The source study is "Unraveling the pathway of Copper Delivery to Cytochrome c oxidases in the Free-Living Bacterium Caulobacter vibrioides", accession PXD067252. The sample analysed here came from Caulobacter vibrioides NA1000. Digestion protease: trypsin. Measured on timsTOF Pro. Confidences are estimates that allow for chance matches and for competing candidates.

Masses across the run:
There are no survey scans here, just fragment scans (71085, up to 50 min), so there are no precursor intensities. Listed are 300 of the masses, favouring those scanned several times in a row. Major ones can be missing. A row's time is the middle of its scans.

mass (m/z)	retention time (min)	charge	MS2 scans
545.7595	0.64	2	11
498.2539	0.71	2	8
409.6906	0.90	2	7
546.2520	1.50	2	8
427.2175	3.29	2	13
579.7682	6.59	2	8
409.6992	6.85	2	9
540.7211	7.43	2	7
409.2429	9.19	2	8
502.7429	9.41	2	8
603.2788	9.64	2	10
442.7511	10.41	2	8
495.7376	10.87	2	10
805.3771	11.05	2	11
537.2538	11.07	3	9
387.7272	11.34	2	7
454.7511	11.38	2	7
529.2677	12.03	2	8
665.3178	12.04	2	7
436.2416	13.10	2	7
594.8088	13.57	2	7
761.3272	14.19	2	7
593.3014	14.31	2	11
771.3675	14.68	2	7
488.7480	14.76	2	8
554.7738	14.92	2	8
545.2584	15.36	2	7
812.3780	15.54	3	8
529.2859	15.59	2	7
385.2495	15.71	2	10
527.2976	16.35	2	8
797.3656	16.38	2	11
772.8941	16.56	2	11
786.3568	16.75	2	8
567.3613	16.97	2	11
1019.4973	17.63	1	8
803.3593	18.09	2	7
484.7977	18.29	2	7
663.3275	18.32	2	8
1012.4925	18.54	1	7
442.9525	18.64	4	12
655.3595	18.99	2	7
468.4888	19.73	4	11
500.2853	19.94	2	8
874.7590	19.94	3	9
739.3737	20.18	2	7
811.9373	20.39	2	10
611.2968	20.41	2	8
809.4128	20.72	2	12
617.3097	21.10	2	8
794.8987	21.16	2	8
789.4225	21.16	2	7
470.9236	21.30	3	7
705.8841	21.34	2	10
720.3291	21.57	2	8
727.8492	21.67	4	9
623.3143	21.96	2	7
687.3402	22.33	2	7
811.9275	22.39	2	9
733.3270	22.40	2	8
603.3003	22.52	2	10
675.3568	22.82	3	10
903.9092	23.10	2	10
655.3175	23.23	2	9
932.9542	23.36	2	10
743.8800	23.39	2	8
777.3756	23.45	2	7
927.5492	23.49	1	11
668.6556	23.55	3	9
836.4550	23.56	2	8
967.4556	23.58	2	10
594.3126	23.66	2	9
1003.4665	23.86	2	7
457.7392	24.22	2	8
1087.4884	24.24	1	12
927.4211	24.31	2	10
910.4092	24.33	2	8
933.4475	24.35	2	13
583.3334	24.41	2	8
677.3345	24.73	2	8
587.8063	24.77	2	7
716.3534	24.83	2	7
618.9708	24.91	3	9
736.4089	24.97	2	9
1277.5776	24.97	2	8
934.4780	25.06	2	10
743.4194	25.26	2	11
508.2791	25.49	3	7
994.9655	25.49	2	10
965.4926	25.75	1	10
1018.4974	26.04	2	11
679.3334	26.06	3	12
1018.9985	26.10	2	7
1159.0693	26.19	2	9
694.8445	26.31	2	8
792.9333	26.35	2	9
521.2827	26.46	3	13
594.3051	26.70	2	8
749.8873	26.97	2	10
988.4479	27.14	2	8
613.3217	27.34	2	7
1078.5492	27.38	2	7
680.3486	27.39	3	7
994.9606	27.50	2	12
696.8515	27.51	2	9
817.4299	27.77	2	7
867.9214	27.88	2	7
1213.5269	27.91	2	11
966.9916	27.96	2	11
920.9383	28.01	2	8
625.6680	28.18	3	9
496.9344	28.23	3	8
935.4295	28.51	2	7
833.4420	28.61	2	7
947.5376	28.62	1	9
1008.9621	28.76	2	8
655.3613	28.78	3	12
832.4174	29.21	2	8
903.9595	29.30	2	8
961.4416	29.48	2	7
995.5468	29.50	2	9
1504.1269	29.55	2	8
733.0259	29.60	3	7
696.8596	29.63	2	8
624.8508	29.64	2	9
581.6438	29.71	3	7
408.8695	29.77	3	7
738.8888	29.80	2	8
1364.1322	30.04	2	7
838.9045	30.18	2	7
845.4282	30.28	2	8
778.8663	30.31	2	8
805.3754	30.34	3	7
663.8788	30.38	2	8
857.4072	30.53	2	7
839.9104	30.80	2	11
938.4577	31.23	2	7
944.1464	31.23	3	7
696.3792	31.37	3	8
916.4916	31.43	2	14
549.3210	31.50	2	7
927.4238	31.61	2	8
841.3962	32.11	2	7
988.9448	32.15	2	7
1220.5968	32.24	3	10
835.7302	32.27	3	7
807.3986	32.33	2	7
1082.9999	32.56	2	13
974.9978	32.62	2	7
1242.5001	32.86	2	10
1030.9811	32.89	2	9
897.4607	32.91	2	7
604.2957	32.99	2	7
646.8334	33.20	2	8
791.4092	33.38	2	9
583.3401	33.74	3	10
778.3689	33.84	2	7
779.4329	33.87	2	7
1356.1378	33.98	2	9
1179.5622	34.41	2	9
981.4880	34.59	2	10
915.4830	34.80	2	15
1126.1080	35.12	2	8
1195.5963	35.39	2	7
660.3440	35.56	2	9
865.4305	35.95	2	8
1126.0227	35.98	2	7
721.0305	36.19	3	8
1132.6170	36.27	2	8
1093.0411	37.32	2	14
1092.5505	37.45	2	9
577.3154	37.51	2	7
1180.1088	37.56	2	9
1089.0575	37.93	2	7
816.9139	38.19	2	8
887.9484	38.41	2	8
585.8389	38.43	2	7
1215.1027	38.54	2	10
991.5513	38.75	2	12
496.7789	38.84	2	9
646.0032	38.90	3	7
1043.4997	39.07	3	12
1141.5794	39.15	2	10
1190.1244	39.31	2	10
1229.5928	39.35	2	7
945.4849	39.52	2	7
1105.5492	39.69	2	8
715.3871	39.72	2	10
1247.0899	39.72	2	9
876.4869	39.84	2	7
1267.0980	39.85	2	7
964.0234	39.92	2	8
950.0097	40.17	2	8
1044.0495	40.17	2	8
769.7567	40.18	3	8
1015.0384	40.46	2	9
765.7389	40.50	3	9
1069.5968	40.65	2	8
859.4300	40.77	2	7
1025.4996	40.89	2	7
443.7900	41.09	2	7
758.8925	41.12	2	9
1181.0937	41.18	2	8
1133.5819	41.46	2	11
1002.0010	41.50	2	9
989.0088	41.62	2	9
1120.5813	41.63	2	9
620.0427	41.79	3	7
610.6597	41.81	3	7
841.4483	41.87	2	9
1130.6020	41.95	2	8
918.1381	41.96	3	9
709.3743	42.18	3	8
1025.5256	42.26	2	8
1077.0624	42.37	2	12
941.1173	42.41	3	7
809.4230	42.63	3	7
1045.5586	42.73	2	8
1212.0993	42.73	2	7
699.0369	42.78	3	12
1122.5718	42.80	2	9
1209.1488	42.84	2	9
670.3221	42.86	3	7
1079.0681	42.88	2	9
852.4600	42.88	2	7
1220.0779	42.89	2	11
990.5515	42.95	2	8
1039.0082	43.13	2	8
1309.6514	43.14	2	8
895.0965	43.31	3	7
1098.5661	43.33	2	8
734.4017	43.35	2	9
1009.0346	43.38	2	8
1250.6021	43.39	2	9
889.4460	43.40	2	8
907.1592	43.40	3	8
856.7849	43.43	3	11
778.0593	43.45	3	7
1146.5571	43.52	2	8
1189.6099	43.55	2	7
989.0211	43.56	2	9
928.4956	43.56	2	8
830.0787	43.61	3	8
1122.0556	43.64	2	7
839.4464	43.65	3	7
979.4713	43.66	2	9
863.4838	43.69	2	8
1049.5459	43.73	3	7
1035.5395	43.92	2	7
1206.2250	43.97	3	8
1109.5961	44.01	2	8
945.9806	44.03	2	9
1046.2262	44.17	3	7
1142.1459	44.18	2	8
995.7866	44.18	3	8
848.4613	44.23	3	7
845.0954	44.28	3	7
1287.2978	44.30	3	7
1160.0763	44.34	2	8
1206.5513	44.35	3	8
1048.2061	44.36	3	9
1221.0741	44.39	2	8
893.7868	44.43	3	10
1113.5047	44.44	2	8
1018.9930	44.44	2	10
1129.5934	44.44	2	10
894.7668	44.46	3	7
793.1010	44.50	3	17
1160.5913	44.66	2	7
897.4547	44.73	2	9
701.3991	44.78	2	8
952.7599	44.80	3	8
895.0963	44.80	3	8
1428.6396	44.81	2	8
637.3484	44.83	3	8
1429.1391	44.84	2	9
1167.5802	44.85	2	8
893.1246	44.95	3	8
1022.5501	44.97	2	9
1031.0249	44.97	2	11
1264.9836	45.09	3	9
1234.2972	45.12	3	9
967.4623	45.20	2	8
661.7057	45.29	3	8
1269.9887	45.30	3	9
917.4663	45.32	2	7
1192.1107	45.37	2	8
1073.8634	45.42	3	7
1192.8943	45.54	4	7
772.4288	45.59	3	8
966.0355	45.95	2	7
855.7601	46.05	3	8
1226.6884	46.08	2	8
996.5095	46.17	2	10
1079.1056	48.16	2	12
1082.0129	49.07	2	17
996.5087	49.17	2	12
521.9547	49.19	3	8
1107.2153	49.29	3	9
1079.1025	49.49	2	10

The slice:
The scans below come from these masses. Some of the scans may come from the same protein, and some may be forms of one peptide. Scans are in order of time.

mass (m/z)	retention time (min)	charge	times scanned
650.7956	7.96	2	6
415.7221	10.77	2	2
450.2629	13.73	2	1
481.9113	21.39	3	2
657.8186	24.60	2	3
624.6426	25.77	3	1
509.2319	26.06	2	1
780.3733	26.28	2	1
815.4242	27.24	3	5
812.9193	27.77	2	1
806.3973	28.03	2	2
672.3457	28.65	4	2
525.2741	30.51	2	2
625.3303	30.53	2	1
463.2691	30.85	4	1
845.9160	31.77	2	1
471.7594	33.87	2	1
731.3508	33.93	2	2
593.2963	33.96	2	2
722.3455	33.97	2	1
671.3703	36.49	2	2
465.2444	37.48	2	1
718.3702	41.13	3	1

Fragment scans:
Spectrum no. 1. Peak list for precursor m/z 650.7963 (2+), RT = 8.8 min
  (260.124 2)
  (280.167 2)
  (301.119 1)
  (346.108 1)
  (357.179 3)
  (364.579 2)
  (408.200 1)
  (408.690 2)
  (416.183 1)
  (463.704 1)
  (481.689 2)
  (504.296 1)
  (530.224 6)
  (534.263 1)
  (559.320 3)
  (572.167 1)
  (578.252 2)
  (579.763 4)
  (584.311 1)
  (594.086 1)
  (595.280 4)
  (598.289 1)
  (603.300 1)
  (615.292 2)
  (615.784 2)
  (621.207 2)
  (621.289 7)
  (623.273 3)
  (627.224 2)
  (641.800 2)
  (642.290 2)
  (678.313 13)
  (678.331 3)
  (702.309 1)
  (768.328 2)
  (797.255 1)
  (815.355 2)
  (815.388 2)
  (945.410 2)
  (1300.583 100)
Candidate: AAVDEHGSGSGGTR
Estimated confidence: firm
Peaks accounted for: 534.263 (y6) | 621.289 (y7) | 678.313 (y8) | 815.388 (y9) | 530.224 (y11++) | 579.763 (y12++) | 357.179 (b4) | 623.273 (b6) | 463.704 (y10-H2O++) | 595.280 (a6) | 641.800 (parent-H2O++) | 642.290 (parent-NH3++) | 1300.583 (parent)

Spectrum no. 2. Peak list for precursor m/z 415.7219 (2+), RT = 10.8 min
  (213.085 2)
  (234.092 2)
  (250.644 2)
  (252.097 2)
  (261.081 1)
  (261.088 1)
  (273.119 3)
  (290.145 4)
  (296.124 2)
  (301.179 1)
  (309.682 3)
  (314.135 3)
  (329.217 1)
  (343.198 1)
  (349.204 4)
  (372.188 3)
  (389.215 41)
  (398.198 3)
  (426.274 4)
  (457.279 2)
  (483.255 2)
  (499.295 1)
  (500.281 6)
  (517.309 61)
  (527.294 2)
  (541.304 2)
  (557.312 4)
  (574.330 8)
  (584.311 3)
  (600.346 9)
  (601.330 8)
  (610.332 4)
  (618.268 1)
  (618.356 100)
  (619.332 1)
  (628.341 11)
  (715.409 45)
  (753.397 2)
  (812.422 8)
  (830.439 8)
Candidate: DPTKVDR
Estimated confidence: firm
Peaks accounted for: 290.145 (y2) | 389.215 (y3) | 517.309 (y4) | 618.356 (y5) | 309.682 (y5++) | 715.409 (y6) | 213.085 (b2) | 314.135 (b3) | 273.119 (y2-NH3) | 372.188 (y3-NH3) | 499.295 (y4-H2O) | 500.281 (y4-NH3) | 250.644 (y4-NH3++) | 600.346 (y5-H2O) | 601.330 (y5-NH3) | 349.204 (y6-H2O++) | 296.124 (b3-H2O) | 830.439 (parent) | 329.217 (int. TKV) | 343.198 (int. KVD) | 426.274 (int. PTKV)

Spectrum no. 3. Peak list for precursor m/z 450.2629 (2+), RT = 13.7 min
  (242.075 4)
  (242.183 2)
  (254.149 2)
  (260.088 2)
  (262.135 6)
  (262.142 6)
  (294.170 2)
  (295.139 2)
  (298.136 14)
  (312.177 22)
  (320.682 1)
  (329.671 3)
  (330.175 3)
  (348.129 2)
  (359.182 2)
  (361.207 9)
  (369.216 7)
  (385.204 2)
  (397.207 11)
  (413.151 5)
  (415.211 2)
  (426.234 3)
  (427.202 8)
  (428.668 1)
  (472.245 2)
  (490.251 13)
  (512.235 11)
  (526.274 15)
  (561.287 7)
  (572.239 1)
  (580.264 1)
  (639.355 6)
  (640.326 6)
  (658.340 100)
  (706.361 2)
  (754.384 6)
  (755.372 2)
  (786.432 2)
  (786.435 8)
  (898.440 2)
Candidate: IKPAEVDK
Estimated confidence: firm
Peaks accounted for: 262.142 (y2) | 361.207 (y3) | 490.251 (y4) | 561.287 (y5) | 658.340 (y6) | 329.671 (y6++) | 786.435 (y7) | 242.183 (b2) | 472.245 (y4-H2O) | 640.326 (y6-H2O) | 385.204 (y7-NH3++) | 397.207 (int. PAEV) | 426.234 (int. KPAE) | 512.235 (int. PAEVD)

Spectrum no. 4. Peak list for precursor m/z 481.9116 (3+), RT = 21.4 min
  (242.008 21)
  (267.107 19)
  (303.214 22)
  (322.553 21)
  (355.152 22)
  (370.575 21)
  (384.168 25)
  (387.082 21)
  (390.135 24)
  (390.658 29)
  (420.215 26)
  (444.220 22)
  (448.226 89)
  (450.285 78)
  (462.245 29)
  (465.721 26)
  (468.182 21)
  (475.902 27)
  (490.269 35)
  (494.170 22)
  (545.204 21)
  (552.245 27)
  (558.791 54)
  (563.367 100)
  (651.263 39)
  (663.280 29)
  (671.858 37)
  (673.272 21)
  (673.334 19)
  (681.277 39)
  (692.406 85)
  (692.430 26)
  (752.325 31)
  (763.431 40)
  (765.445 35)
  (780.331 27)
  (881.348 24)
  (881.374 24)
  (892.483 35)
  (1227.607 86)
Candidate: TPEHSEAELFKR
Estimated confidence: firm
Peaks accounted for: 303.214 (y2) | 450.285 (y3) | 563.367 (y4) | 692.406 (y5) | 892.483 (y7) | 490.269 (y8++) | 558.791 (y9++) | 552.245 (b5) | 681.277 (b6) | 752.325 (b7) | 881.374 (b8) | 1227.607 (y10-H2O) | 663.280 (b6-H2O) | 475.902 (parent-H2O+++) | 267.107 (int. EH)

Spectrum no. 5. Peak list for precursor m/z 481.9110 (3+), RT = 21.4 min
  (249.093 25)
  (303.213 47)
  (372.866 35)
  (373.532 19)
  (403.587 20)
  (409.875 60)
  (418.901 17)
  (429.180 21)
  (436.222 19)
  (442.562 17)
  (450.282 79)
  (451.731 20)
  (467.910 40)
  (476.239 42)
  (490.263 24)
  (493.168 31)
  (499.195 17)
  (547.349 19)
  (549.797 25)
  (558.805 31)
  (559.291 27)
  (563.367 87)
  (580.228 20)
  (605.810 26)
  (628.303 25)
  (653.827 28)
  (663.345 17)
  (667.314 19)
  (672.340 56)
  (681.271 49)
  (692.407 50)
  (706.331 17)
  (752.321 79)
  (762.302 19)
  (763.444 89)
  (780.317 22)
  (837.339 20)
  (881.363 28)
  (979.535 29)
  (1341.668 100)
The same precursor as scan 4 and at about the same time. The peaks in common include that scan's b7, b8, y2, y3, y4, y5 and y8++.
Candidate: TPEHSEAELFKR
Estimated confidence: firm
Peaks accounted for: 303.213 (y2) | 450.282 (y3) | 563.367 (y4) | 692.407 (y5) | 763.444 (y6) | 490.263 (y8++) | 372.866 (y9+++) | 752.321 (b7) | 881.363 (b8) | 476.239 (parent-NH3+++)

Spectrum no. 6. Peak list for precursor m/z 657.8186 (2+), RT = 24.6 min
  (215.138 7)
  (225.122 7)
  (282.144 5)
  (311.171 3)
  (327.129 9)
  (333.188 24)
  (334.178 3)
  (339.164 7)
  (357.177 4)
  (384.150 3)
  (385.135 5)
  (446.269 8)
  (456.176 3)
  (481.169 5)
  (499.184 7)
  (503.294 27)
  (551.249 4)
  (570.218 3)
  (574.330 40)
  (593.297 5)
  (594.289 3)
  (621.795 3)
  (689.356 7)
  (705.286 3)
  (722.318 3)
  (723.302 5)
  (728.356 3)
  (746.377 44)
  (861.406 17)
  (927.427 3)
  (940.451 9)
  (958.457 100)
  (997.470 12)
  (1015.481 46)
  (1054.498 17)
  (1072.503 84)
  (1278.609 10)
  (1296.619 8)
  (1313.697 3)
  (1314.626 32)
Candidate: EIGGPDGDAGLTGR
Estimated confidence: firm
Peaks accounted for: 333.188 (y3) | 446.269 (y4) | 503.294 (y5) | 574.330 (y6) | 689.356 (y7) | 746.377 (y8) | 861.406 (y9) | 958.457 (y10) | 1015.481 (y11) | 1072.503 (y12) | 593.297 (y13++) | 357.177 (b4) | 940.451 (y10-H2O) | 997.470 (y11-H2O) | 1054.498 (y12-H2O) | 225.122 (b2-H2O) | 282.144 (b3-H2O) | 339.164 (b4-H2O) | 551.249 (b6-H2O) | 215.138 (a2) | 1314.626 (parent) | 327.129 (int. GGPD) | 385.135 (int. PDGD) | 456.176 (int. PDGDA)

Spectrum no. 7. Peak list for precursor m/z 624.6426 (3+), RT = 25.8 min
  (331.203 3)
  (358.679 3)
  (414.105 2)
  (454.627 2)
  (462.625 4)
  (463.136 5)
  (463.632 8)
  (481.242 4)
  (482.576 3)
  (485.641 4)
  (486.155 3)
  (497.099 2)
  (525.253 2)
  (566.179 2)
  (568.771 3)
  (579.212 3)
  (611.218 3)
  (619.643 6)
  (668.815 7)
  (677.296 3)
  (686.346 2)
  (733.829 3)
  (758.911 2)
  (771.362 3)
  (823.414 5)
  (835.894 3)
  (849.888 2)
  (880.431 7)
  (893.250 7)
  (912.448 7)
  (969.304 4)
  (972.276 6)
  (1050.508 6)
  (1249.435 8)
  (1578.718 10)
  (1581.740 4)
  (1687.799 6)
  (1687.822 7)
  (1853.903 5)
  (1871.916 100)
Candidate: LAEDRTPEHSEAELFK
Estimated confidence: good
Peaks accounted for: 823.414 (y7) | 1687.799 (y14) | 686.346 (b6) | 912.448 (b8) | 525.253 (b9++) | 568.771 (b10++) | 668.815 (b12++) | 1578.718 (b14) | 771.362 (y13-NH3++) | 835.894 (y14-NH3++) | 1871.916 (parent)

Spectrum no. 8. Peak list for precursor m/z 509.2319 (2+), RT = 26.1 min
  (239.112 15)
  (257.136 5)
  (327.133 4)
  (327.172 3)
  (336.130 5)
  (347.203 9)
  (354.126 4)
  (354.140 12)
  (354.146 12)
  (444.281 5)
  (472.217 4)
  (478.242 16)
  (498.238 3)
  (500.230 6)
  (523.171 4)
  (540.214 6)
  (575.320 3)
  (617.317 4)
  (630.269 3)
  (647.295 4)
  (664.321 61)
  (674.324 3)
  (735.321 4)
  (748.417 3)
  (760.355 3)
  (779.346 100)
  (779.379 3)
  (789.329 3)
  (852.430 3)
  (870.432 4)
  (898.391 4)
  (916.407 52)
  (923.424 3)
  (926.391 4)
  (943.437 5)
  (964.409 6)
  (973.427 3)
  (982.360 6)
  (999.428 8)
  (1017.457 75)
Candidate: unknown

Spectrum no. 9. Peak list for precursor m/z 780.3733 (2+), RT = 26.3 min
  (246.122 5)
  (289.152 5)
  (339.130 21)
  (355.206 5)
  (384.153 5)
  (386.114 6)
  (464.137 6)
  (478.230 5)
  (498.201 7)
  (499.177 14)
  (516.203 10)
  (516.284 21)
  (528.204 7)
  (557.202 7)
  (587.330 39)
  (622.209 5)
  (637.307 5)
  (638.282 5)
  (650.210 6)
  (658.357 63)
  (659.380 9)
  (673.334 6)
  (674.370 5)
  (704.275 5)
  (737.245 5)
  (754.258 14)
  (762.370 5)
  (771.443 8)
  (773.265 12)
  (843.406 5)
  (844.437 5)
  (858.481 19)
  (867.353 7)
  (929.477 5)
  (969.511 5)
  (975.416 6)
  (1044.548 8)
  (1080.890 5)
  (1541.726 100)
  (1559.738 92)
Candidate: QSANDGESLAANLNR
Estimated confidence: firm
Peaks accounted for: 516.284 (y4) | 587.330 (y5) | 658.357 (y6) | 771.443 (y7) | 858.481 (y8) | 1044.548 (y10) | 637.307 (y12++) | 516.203 (b5) | 969.511 (y9-H2O) | 384.153 (b4-NH3) | 498.201 (b5-H2O) | 499.177 (b5-NH3) | 1559.738 (parent)

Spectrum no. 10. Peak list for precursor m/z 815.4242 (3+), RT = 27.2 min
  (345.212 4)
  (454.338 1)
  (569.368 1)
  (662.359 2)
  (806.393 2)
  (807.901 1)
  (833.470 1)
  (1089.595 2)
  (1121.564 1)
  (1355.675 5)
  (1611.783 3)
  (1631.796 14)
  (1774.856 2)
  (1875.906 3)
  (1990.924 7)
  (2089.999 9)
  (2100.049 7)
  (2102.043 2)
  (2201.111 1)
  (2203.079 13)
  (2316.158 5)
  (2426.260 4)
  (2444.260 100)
Candidate: KIIVDTYGGAAPHGGGAFSGKDPTK
Estimated confidence: good
Peaks accounted for: 345.212 (y3) | 1121.564 (y12) | 1355.675 (y14) | 1611.783 (y18) | 806.393 (y18++) | 1774.856 (y19) | 1875.906 (y20) | 1990.924 (y21) | 2089.999 (y22) | 2203.079 (y23) | 2316.158 (y24) | 454.338 (b4) | 569.368 (b5) | 833.470 (b7) | 1089.595 (b11) | 662.359 (b13++) | 2100.049 (b22) | 2444.260 (parent)

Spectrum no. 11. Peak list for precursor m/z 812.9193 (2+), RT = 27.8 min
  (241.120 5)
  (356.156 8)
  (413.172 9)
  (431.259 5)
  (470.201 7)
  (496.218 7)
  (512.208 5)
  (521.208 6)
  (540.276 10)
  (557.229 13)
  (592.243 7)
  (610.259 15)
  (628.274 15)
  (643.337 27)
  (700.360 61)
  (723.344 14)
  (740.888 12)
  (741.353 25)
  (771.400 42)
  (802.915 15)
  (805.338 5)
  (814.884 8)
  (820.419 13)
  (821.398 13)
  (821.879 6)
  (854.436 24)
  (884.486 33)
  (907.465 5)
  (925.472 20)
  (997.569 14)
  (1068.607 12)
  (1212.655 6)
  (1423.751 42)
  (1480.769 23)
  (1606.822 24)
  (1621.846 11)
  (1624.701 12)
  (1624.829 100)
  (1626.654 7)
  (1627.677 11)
Candidate: SGGPGGGSAIIAGPDGVQK
Estimated confidence: firm
Peaks accounted for: 431.259 (y4) | 643.337 (y6) | 700.360 (y7) | 771.400 (y8) | 884.486 (y9) | 997.569 (y10) | 1068.607 (y11) | 1212.655 (y13) | 1423.751 (y16) | 1480.769 (y17) | 740.888 (y17++) | 356.156 (b5) | 413.172 (b6) | 470.201 (b7) | 557.229 (b8) | 628.274 (b9) | 741.353 (b10) | 854.436 (b11) | 925.472 (b12) | 610.259 (b9-H2O) | 723.344 (b10-H2O) | 907.465 (b12-H2O) | 1624.829 (parent)

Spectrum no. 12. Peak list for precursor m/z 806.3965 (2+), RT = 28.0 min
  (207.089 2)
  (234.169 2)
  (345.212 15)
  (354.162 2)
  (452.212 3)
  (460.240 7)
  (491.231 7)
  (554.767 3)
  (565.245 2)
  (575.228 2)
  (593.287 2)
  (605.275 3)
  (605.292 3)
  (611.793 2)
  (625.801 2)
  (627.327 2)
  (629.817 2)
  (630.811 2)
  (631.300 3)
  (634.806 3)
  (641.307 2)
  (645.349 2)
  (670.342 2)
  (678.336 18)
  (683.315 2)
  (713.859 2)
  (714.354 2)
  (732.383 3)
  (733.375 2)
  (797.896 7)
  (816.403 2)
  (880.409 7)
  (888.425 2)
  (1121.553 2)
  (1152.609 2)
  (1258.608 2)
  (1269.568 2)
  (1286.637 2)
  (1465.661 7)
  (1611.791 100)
Candidate: GGAAPHGGGAFSGKDPTK
Estimated confidence: firm
Peaks accounted for: 345.212 (y3) | 460.240 (y4) | 645.349 (y6) | 732.383 (y7) | 1121.553 (y12) | 1258.608 (y13) | 629.817 (y13++) | 678.336 (y14++) | 713.859 (y15++) | 491.231 (b6) | 605.275 (b8) | 880.409 (b11) | 1465.661 (b17) | 797.896 (parent-NH3++) | 714.354 (y15++ 13C)

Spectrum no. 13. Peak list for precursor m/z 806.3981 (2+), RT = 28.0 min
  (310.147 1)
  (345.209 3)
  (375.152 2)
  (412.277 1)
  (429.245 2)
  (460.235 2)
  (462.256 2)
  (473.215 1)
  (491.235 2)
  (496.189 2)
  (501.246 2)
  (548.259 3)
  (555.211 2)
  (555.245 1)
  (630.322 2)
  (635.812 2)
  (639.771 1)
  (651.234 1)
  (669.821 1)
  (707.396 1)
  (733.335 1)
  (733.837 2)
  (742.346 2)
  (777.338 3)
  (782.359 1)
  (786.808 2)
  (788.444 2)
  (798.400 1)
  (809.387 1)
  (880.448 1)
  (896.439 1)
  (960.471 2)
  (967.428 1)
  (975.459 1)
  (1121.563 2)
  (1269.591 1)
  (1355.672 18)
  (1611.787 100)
Same precursor as scan 12 and at about the same time. Recurring here: that scan's b6, y3, y4 and y12.
Candidate: GGAAPHGGGAFSGKDPTK
Estimated confidence: good
Peaks accounted for: 345.209 (y3) | 460.235 (y4) | 1121.563 (y12) | 1355.672 (y14) | 491.235 (b6) | 548.259 (b7) | 733.335 (b10) | 967.428 (b12) | 669.821 (y14-NH3++) | 1611.787 (parent)

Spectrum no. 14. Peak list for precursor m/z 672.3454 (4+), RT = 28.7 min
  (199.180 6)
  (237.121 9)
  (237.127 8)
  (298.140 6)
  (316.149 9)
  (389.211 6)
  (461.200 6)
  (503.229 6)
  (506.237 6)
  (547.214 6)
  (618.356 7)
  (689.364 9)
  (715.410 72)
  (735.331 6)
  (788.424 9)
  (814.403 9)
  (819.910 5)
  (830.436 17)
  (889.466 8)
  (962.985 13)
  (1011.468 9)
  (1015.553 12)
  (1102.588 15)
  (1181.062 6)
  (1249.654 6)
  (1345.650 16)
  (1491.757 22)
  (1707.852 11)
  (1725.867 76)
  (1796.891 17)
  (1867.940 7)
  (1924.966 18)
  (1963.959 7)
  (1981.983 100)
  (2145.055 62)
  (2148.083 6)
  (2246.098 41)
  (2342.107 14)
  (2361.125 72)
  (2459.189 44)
Compared with scan 2, this peptide measures about 1855.92 Da heavier. Shared peaks include scan 2's y3, y5 and y6.
Candidate: IIVDTYGGAAPHGGGAFSGKDPTKVDR
Estimated confidence: firm
Peaks accounted for: 389.211 (y3) | 618.356 (y5) | 715.410 (y6) | 830.436 (y7) | 1015.553 (y9) | 1102.588 (y10) | 1249.654 (y11) | 689.364 (y13++) | 1491.757 (y15) | 1725.867 (y17) | 1796.891 (y18) | 1867.940 (y19) | 1924.966 (y20) | 962.985 (y20++) | 1981.983 (y21) | 2145.055 (y22) | 2246.098 (y23) | 2361.125 (y24) | 1181.062 (y24++) | 1707.852 (y17-H2O) | 1963.959 (y21-H2O) | 199.180 (a2) | 298.140 (int. VDT-H2O) | 316.149 (int. VDT)

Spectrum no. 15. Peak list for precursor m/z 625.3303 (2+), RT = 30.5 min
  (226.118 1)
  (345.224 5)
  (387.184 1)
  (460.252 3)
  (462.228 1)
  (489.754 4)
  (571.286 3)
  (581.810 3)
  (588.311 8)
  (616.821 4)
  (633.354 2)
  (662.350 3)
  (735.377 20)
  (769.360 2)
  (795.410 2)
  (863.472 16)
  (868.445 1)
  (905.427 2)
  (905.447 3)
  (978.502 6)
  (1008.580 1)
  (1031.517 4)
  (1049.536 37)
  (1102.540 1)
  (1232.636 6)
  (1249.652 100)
Candidate: SIADKFQDLGR
Estimated confidence: firm
Peaks accounted for: 345.224 (y3) | 460.252 (y4) | 588.311 (y5) | 735.377 (y6) | 863.472 (y7) | 978.502 (y8) | 489.754 (y8++) | 1049.536 (y9) | 581.810 (y10++) | 387.184 (b4) | 662.350 (b6) | 905.427 (b8) | 571.286 (y5-NH3) | 1031.517 (y9-H2O) | 616.821 (parent-NH3++) | 1249.652 (parent)

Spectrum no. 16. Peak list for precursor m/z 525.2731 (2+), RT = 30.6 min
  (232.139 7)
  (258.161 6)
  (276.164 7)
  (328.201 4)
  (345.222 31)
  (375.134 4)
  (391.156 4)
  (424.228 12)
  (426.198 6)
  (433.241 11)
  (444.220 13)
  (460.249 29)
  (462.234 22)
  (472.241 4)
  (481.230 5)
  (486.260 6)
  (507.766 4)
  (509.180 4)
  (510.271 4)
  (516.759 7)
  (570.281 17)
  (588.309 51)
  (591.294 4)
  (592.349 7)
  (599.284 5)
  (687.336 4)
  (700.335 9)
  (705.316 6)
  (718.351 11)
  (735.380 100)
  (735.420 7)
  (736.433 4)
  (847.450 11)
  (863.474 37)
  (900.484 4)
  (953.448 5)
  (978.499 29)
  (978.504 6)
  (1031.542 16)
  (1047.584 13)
Relative to scan 15, this peptide measures about 200.11 Da lighter. Shared peaks include that scan's y3, y4, y5, y6, y7 and y8. Shifted by that mass: that scan's b6 to 462.234 (b4 here), b8 to 705.316 (b6 here).
Candidate: ADKFQDLGR
Estimated confidence: firm
Peaks accounted for: 232.139 (y2) | 345.222 (y3) | 460.249 (y4) | 588.309 (y5) | 735.380 (y6) | 863.474 (y7) | 978.499 (y8) | 462.234 (b4) | 705.316 (b6) | 328.201 (y3-NH3) | 718.351 (y6-NH3) | 444.220 (b4-H2O) | 516.759 (parent-NH3++)

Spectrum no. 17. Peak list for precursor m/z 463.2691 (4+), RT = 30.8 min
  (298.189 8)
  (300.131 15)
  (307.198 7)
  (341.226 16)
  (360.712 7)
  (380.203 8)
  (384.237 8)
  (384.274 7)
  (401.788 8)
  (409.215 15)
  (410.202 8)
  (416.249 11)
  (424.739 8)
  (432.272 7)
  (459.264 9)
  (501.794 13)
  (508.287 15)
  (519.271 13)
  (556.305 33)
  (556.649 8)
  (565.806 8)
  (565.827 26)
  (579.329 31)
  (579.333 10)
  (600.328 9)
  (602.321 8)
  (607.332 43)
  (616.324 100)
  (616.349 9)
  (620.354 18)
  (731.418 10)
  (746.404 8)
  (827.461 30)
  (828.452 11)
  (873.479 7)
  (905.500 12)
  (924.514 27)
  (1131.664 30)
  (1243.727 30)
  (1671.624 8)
Candidate: AIREHLQLNRPIYAR
Estimated confidence: good
Peaks accounted for: 409.215 (y3) | 501.794 (y8++) | 565.827 (y9++) | 1243.727 (y10) | 341.226 (b3) | 607.332 (b5) | 360.712 (b6++) | 424.739 (b7++) | 616.349 (b10++) | 602.321 (y5-NH3) | 746.404 (y12-H2O++) | 579.333 (a5) | 384.237 (int. LNR)

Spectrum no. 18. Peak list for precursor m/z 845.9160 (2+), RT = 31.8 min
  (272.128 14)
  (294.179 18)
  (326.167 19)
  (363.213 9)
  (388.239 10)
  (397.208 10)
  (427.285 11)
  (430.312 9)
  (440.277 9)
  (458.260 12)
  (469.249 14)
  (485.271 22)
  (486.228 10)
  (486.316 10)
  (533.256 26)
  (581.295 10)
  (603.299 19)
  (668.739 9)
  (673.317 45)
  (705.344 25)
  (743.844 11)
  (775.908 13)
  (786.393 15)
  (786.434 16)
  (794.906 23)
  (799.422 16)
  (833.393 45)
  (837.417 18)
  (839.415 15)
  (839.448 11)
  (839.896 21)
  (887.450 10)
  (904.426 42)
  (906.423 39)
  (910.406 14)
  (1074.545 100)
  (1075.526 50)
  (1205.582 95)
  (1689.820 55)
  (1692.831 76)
Candidate: LTQAAMGIAQTAGEEAK isolated at M+1
Estimated confidence: tentative
Other candidates: LTQ[Deamidated]AAMGIAQTAGEEAK - tentative
Fragments explained for the leading candidate: 533.256 (y5) | 705.344 (y7) | 833.393 (y8) | 904.426 (y9) | 1074.545 (y11) | 1205.582 (y12) | 603.299 (y12++) | 485.271 (b5) | 326.167 (b3-NH3) | 397.208 (b4-NH3) | 839.448 (b9-H2O)

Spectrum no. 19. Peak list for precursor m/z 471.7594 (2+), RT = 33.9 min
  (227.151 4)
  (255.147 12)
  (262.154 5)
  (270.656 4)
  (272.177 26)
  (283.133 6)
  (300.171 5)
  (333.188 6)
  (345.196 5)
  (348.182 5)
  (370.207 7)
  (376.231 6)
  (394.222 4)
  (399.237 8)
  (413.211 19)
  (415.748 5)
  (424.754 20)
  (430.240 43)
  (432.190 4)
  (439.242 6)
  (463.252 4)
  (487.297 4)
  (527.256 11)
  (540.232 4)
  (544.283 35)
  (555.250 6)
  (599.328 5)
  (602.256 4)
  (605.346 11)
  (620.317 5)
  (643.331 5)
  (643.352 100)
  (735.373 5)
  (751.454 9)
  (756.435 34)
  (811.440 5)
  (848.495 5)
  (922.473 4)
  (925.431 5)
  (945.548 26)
Candidate: WLVNPTGR
Estimated confidence: firm
Peaks accounted for: 333.188 (y3) | 430.240 (y4) | 544.283 (y5) | 643.352 (y6) | 756.435 (y7) | 300.171 (b2) | 399.237 (b3) | 413.211 (y4-NH3) | 527.256 (y5-NH3) | 370.207 (y7-NH3++) | 272.177 (a2) | 463.252 (parent-NH3++)

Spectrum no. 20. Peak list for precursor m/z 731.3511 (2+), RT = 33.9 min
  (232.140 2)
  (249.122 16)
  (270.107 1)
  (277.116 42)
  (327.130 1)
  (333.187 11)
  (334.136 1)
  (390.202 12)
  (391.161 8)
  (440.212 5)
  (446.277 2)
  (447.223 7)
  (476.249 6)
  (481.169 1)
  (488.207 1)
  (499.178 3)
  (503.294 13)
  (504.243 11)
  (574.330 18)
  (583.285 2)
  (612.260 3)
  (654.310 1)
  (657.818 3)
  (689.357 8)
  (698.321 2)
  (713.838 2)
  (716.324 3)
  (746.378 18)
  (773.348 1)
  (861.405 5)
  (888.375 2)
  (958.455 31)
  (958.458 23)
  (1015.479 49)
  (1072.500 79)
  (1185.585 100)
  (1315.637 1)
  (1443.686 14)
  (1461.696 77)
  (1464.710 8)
Relative to scan 6, the neutral mass is about 147.07 Da heavier. Shared peaks include scan 6's y5, y6, y7, y8, y9, y10, y11 and y12. Shifted by that mass: that scan's b4 to 504.243 (b5 here).
Candidate: FEIGGPDGDAGLTGR
Estimated confidence: firm
Peaks accounted for: 232.140 (y2) | 333.187 (y3) | 446.277 (y4) | 503.294 (y5) | 574.330 (y6) | 689.357 (y7) | 746.378 (y8) | 861.405 (y9) | 958.458 (y10) | 1015.479 (y11) | 1072.500 (y12) | 1185.585 (y13) | 657.818 (y14++) | 277.116 (b2) | 390.202 (b3) | 447.223 (b4) | 504.243 (b5) | 716.324 (b7) | 773.348 (b8) | 888.375 (b9) | 583.285 (b6-H2O) | 249.122 (a2) | 476.249 (a5) | 1461.696 (parent) | 270.107 (int. GPD) | 327.130 (int. GGPD)

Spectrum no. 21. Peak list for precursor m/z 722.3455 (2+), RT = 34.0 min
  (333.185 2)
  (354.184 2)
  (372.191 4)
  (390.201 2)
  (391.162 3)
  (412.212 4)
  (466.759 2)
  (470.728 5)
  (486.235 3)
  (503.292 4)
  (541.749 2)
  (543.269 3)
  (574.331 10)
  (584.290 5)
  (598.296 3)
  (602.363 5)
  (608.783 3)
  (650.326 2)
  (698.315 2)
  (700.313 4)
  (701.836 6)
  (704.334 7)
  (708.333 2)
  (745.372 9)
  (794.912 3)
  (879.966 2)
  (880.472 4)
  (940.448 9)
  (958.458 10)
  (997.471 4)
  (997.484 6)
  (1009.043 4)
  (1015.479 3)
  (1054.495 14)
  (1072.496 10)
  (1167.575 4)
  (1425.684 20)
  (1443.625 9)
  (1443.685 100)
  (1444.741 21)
Candidate: unassigned

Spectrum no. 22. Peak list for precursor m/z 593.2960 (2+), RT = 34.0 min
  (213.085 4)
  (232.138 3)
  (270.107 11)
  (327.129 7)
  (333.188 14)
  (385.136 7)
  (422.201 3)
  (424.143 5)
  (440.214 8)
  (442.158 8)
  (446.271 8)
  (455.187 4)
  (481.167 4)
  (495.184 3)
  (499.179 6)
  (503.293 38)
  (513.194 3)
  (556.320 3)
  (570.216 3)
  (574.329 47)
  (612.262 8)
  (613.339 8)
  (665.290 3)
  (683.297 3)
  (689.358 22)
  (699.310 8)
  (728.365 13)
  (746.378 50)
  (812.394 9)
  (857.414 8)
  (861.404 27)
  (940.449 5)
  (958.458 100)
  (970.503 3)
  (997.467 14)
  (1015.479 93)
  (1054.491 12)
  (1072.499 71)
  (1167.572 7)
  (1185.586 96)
Against scan 6, the neutral mass is about 129.05 Da lighter. The peaks in common include scan 6's y5, y6, y7, y8, y9, y10, y11 and y12.
Candidate: IGGPDGDAGLTGR
Estimated confidence: firm
Peaks accounted for: 232.138 (y2) | 333.188 (y3) | 446.271 (y4) | 503.293 (y5) | 574.329 (y6) | 689.358 (y7) | 746.378 (y8) | 861.404 (y9) | 958.458 (y10) | 1015.479 (y11) | 1072.499 (y12) | 440.214 (b5) | 612.262 (b7) | 683.297 (b8) | 556.320 (y6-H2O) | 728.365 (y8-H2O) | 940.449 (y10-H2O) | 997.467 (y11-H2O) | 1054.491 (y12-H2O) | 422.201 (b5-H2O) | 665.290 (b8-H2O) | 1185.586 (parent) | 213.085 (int. PD) | 270.107 (int. GPD) | 327.129 (int. GGPD) | 385.136 (int. PDGD) | 513.194 (int. PDGDAG)

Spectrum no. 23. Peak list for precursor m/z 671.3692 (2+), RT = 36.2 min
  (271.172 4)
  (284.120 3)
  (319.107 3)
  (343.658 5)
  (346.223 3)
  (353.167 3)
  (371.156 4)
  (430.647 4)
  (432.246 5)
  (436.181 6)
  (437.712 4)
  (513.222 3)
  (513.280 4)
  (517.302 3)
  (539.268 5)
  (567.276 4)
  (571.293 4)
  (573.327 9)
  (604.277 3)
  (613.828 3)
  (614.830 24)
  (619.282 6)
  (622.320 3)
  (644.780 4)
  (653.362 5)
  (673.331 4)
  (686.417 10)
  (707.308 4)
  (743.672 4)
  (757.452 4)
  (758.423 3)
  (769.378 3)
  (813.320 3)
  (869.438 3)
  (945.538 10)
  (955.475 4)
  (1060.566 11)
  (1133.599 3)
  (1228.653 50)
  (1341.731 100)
Candidate: IPADSTALDLAVR
Estimated confidence: firm
Peaks accounted for: 573.327 (y5) | 686.417 (y6) | 757.452 (y7) | 945.538 (y9) | 1060.566 (y10) | 1228.653 (y12) | 614.830 (y12++) | 567.276 (b6-H2O) | 1341.731 (parent) | 371.156 (int. PADS)

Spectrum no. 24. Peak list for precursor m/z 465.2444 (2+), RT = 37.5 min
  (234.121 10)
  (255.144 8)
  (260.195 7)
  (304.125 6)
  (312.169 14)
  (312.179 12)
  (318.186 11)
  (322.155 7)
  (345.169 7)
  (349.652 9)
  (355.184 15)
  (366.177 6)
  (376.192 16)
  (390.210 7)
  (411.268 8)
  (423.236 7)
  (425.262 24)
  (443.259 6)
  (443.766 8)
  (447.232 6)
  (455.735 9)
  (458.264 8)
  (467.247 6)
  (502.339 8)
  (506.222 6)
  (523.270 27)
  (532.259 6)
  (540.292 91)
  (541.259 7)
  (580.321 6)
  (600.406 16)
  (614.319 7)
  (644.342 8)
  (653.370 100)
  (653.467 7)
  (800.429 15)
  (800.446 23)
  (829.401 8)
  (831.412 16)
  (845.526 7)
Candidate: [Acetyl]-SFLDLHR
Estimated confidence: firm
Peaks accounted for: 312.179 (y2) | 425.262 (y3) | 540.292 (y4) | 653.370 (y5) | 800.446 (y6) | 523.270 (y4-NH3) | 318.186 (y5-H2O++) | 366.177 (int. DLH)

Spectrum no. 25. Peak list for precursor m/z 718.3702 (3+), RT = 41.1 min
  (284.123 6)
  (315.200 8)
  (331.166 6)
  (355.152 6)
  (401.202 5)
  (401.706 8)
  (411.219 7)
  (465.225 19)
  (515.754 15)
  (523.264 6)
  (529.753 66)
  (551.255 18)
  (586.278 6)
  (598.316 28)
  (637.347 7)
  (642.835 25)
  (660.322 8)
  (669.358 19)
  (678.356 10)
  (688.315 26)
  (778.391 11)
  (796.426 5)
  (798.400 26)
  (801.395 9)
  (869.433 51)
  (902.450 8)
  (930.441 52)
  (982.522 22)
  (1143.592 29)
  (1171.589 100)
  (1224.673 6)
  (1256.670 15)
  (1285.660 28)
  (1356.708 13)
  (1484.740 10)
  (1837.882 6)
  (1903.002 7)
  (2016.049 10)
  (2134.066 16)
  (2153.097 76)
Candidate: HNDLAHLEQLLAEAPADAPK
Estimated confidence: firm
Peaks accounted for: 315.200 (y3) | 598.316 (y6) | 669.358 (y7) | 798.400 (y8) | 869.433 (y9) | 982.522 (y10) | 2016.049 (y19) | 551.255 (b5) | 688.315 (b6) | 801.395 (b7) | 401.202 (b7++) | 930.441 (b8) | 529.753 (b9++) | 1171.589 (b10) | 642.835 (b11++) | 678.356 (b12++) | 1484.740 (b13) | 778.391 (b14++) | 523.264 (a5) | 660.322 (a6) | 902.450 (a8) | 1143.592 (a10) | 2153.097 (parent) | 284.123 (int. PAD)

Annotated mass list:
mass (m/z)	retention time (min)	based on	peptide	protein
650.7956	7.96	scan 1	AAVDEHGSGSGGTR	5-aminolevulinate synthase (A0A0H3C6H4)
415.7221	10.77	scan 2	DPTKVDR	metK
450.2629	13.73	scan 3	IKPAEVDK	engB
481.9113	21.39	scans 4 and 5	TPEHSEAELFKR	Uncharacterized protein (A0A0H3CD52)
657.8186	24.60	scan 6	EIGGPDGDAGLTGR	metK
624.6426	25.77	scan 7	LAEDRTPEHSEAELFK	Uncharacterized protein (A0A0H3CD52)
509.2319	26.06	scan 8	unassigned	-
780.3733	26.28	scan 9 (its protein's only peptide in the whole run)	QSANDGESLAANLNR	Uncharacterized protein (A0A0H3C8X8) (rests on one peptide)
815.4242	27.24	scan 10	KIIVDTYGGAAPHGGGAFSGKDPTK	metK
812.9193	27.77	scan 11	SGGPGGGSAIIAGPDGVQK	Type II secretion pathway protein C (A0A0H3C2Y0)
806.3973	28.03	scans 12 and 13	GGAAPHGGGAFSGKDPTK	metK
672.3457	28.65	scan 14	IIVDTYGGAAPHGGGAFSGKDPTKVDR	metK
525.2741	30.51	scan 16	ADKFQDLGR	engB
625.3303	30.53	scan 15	SIADKFQDLGR	engB
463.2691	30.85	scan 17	AIREHLQLNRPIYAR	metK
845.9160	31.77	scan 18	LTQAAMGIAQTAGEEAK isolated at M+1 (uncertain)	BMFP membrane fusogenic protein (A0A0H3C618)
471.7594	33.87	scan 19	WLVNPTGR	metK
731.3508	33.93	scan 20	FEIGGPDGDAGLTGR	metK
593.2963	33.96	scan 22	IGGPDGDAGLTGR	metK
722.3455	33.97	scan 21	unassigned	-
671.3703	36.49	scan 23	IPADSTALDLAVR	Uncharacterized protein (A0A0H3CD23)
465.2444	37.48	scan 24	[Acetyl]-SFLDLHR	Type II secretion pathway protein C (A0A0H3C2Y0)
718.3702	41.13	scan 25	HNDLAHLEQLLAEAPADAPK	5-aminolevulinate synthase (A0A0H3C6H4)

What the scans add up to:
- Scans 1 and 25: 2 peptides of 5-aminolevulinate synthase (CCNA_01417, A0A0H3C6H4). These scans cover residues 71-84 and 161-180 of its 408 residues.
- Scans 2, 6, 10, 12, 13, 14, 17, 19, 20 and 22: 9 peptides of Methionine adenosyltransferase (metK, A0A0H3C5U2). These scans cover residues 243-293 and 361-375 of its 407 residues.
- Scans 3, 15 and 16: 3 peptides of Probable GTP-binding protein EngB (engB, B8H1E7). These scans cover residues 118-128 and 178-185 of its 229 residues.
- Scans 4, 5 and 7: 2 peptides of Uncharacterized protein (CCNA_03458, A0A0H3CD52). These scans cover residues 95-111 of its 161 residues.
- Scans 11 and 24: 2 peptides of Type II secretion pathway protein C (CCNA_00171, A0A0H3C2Y0). These scans cover residues 2-8 and 88-106 of its 145 residues.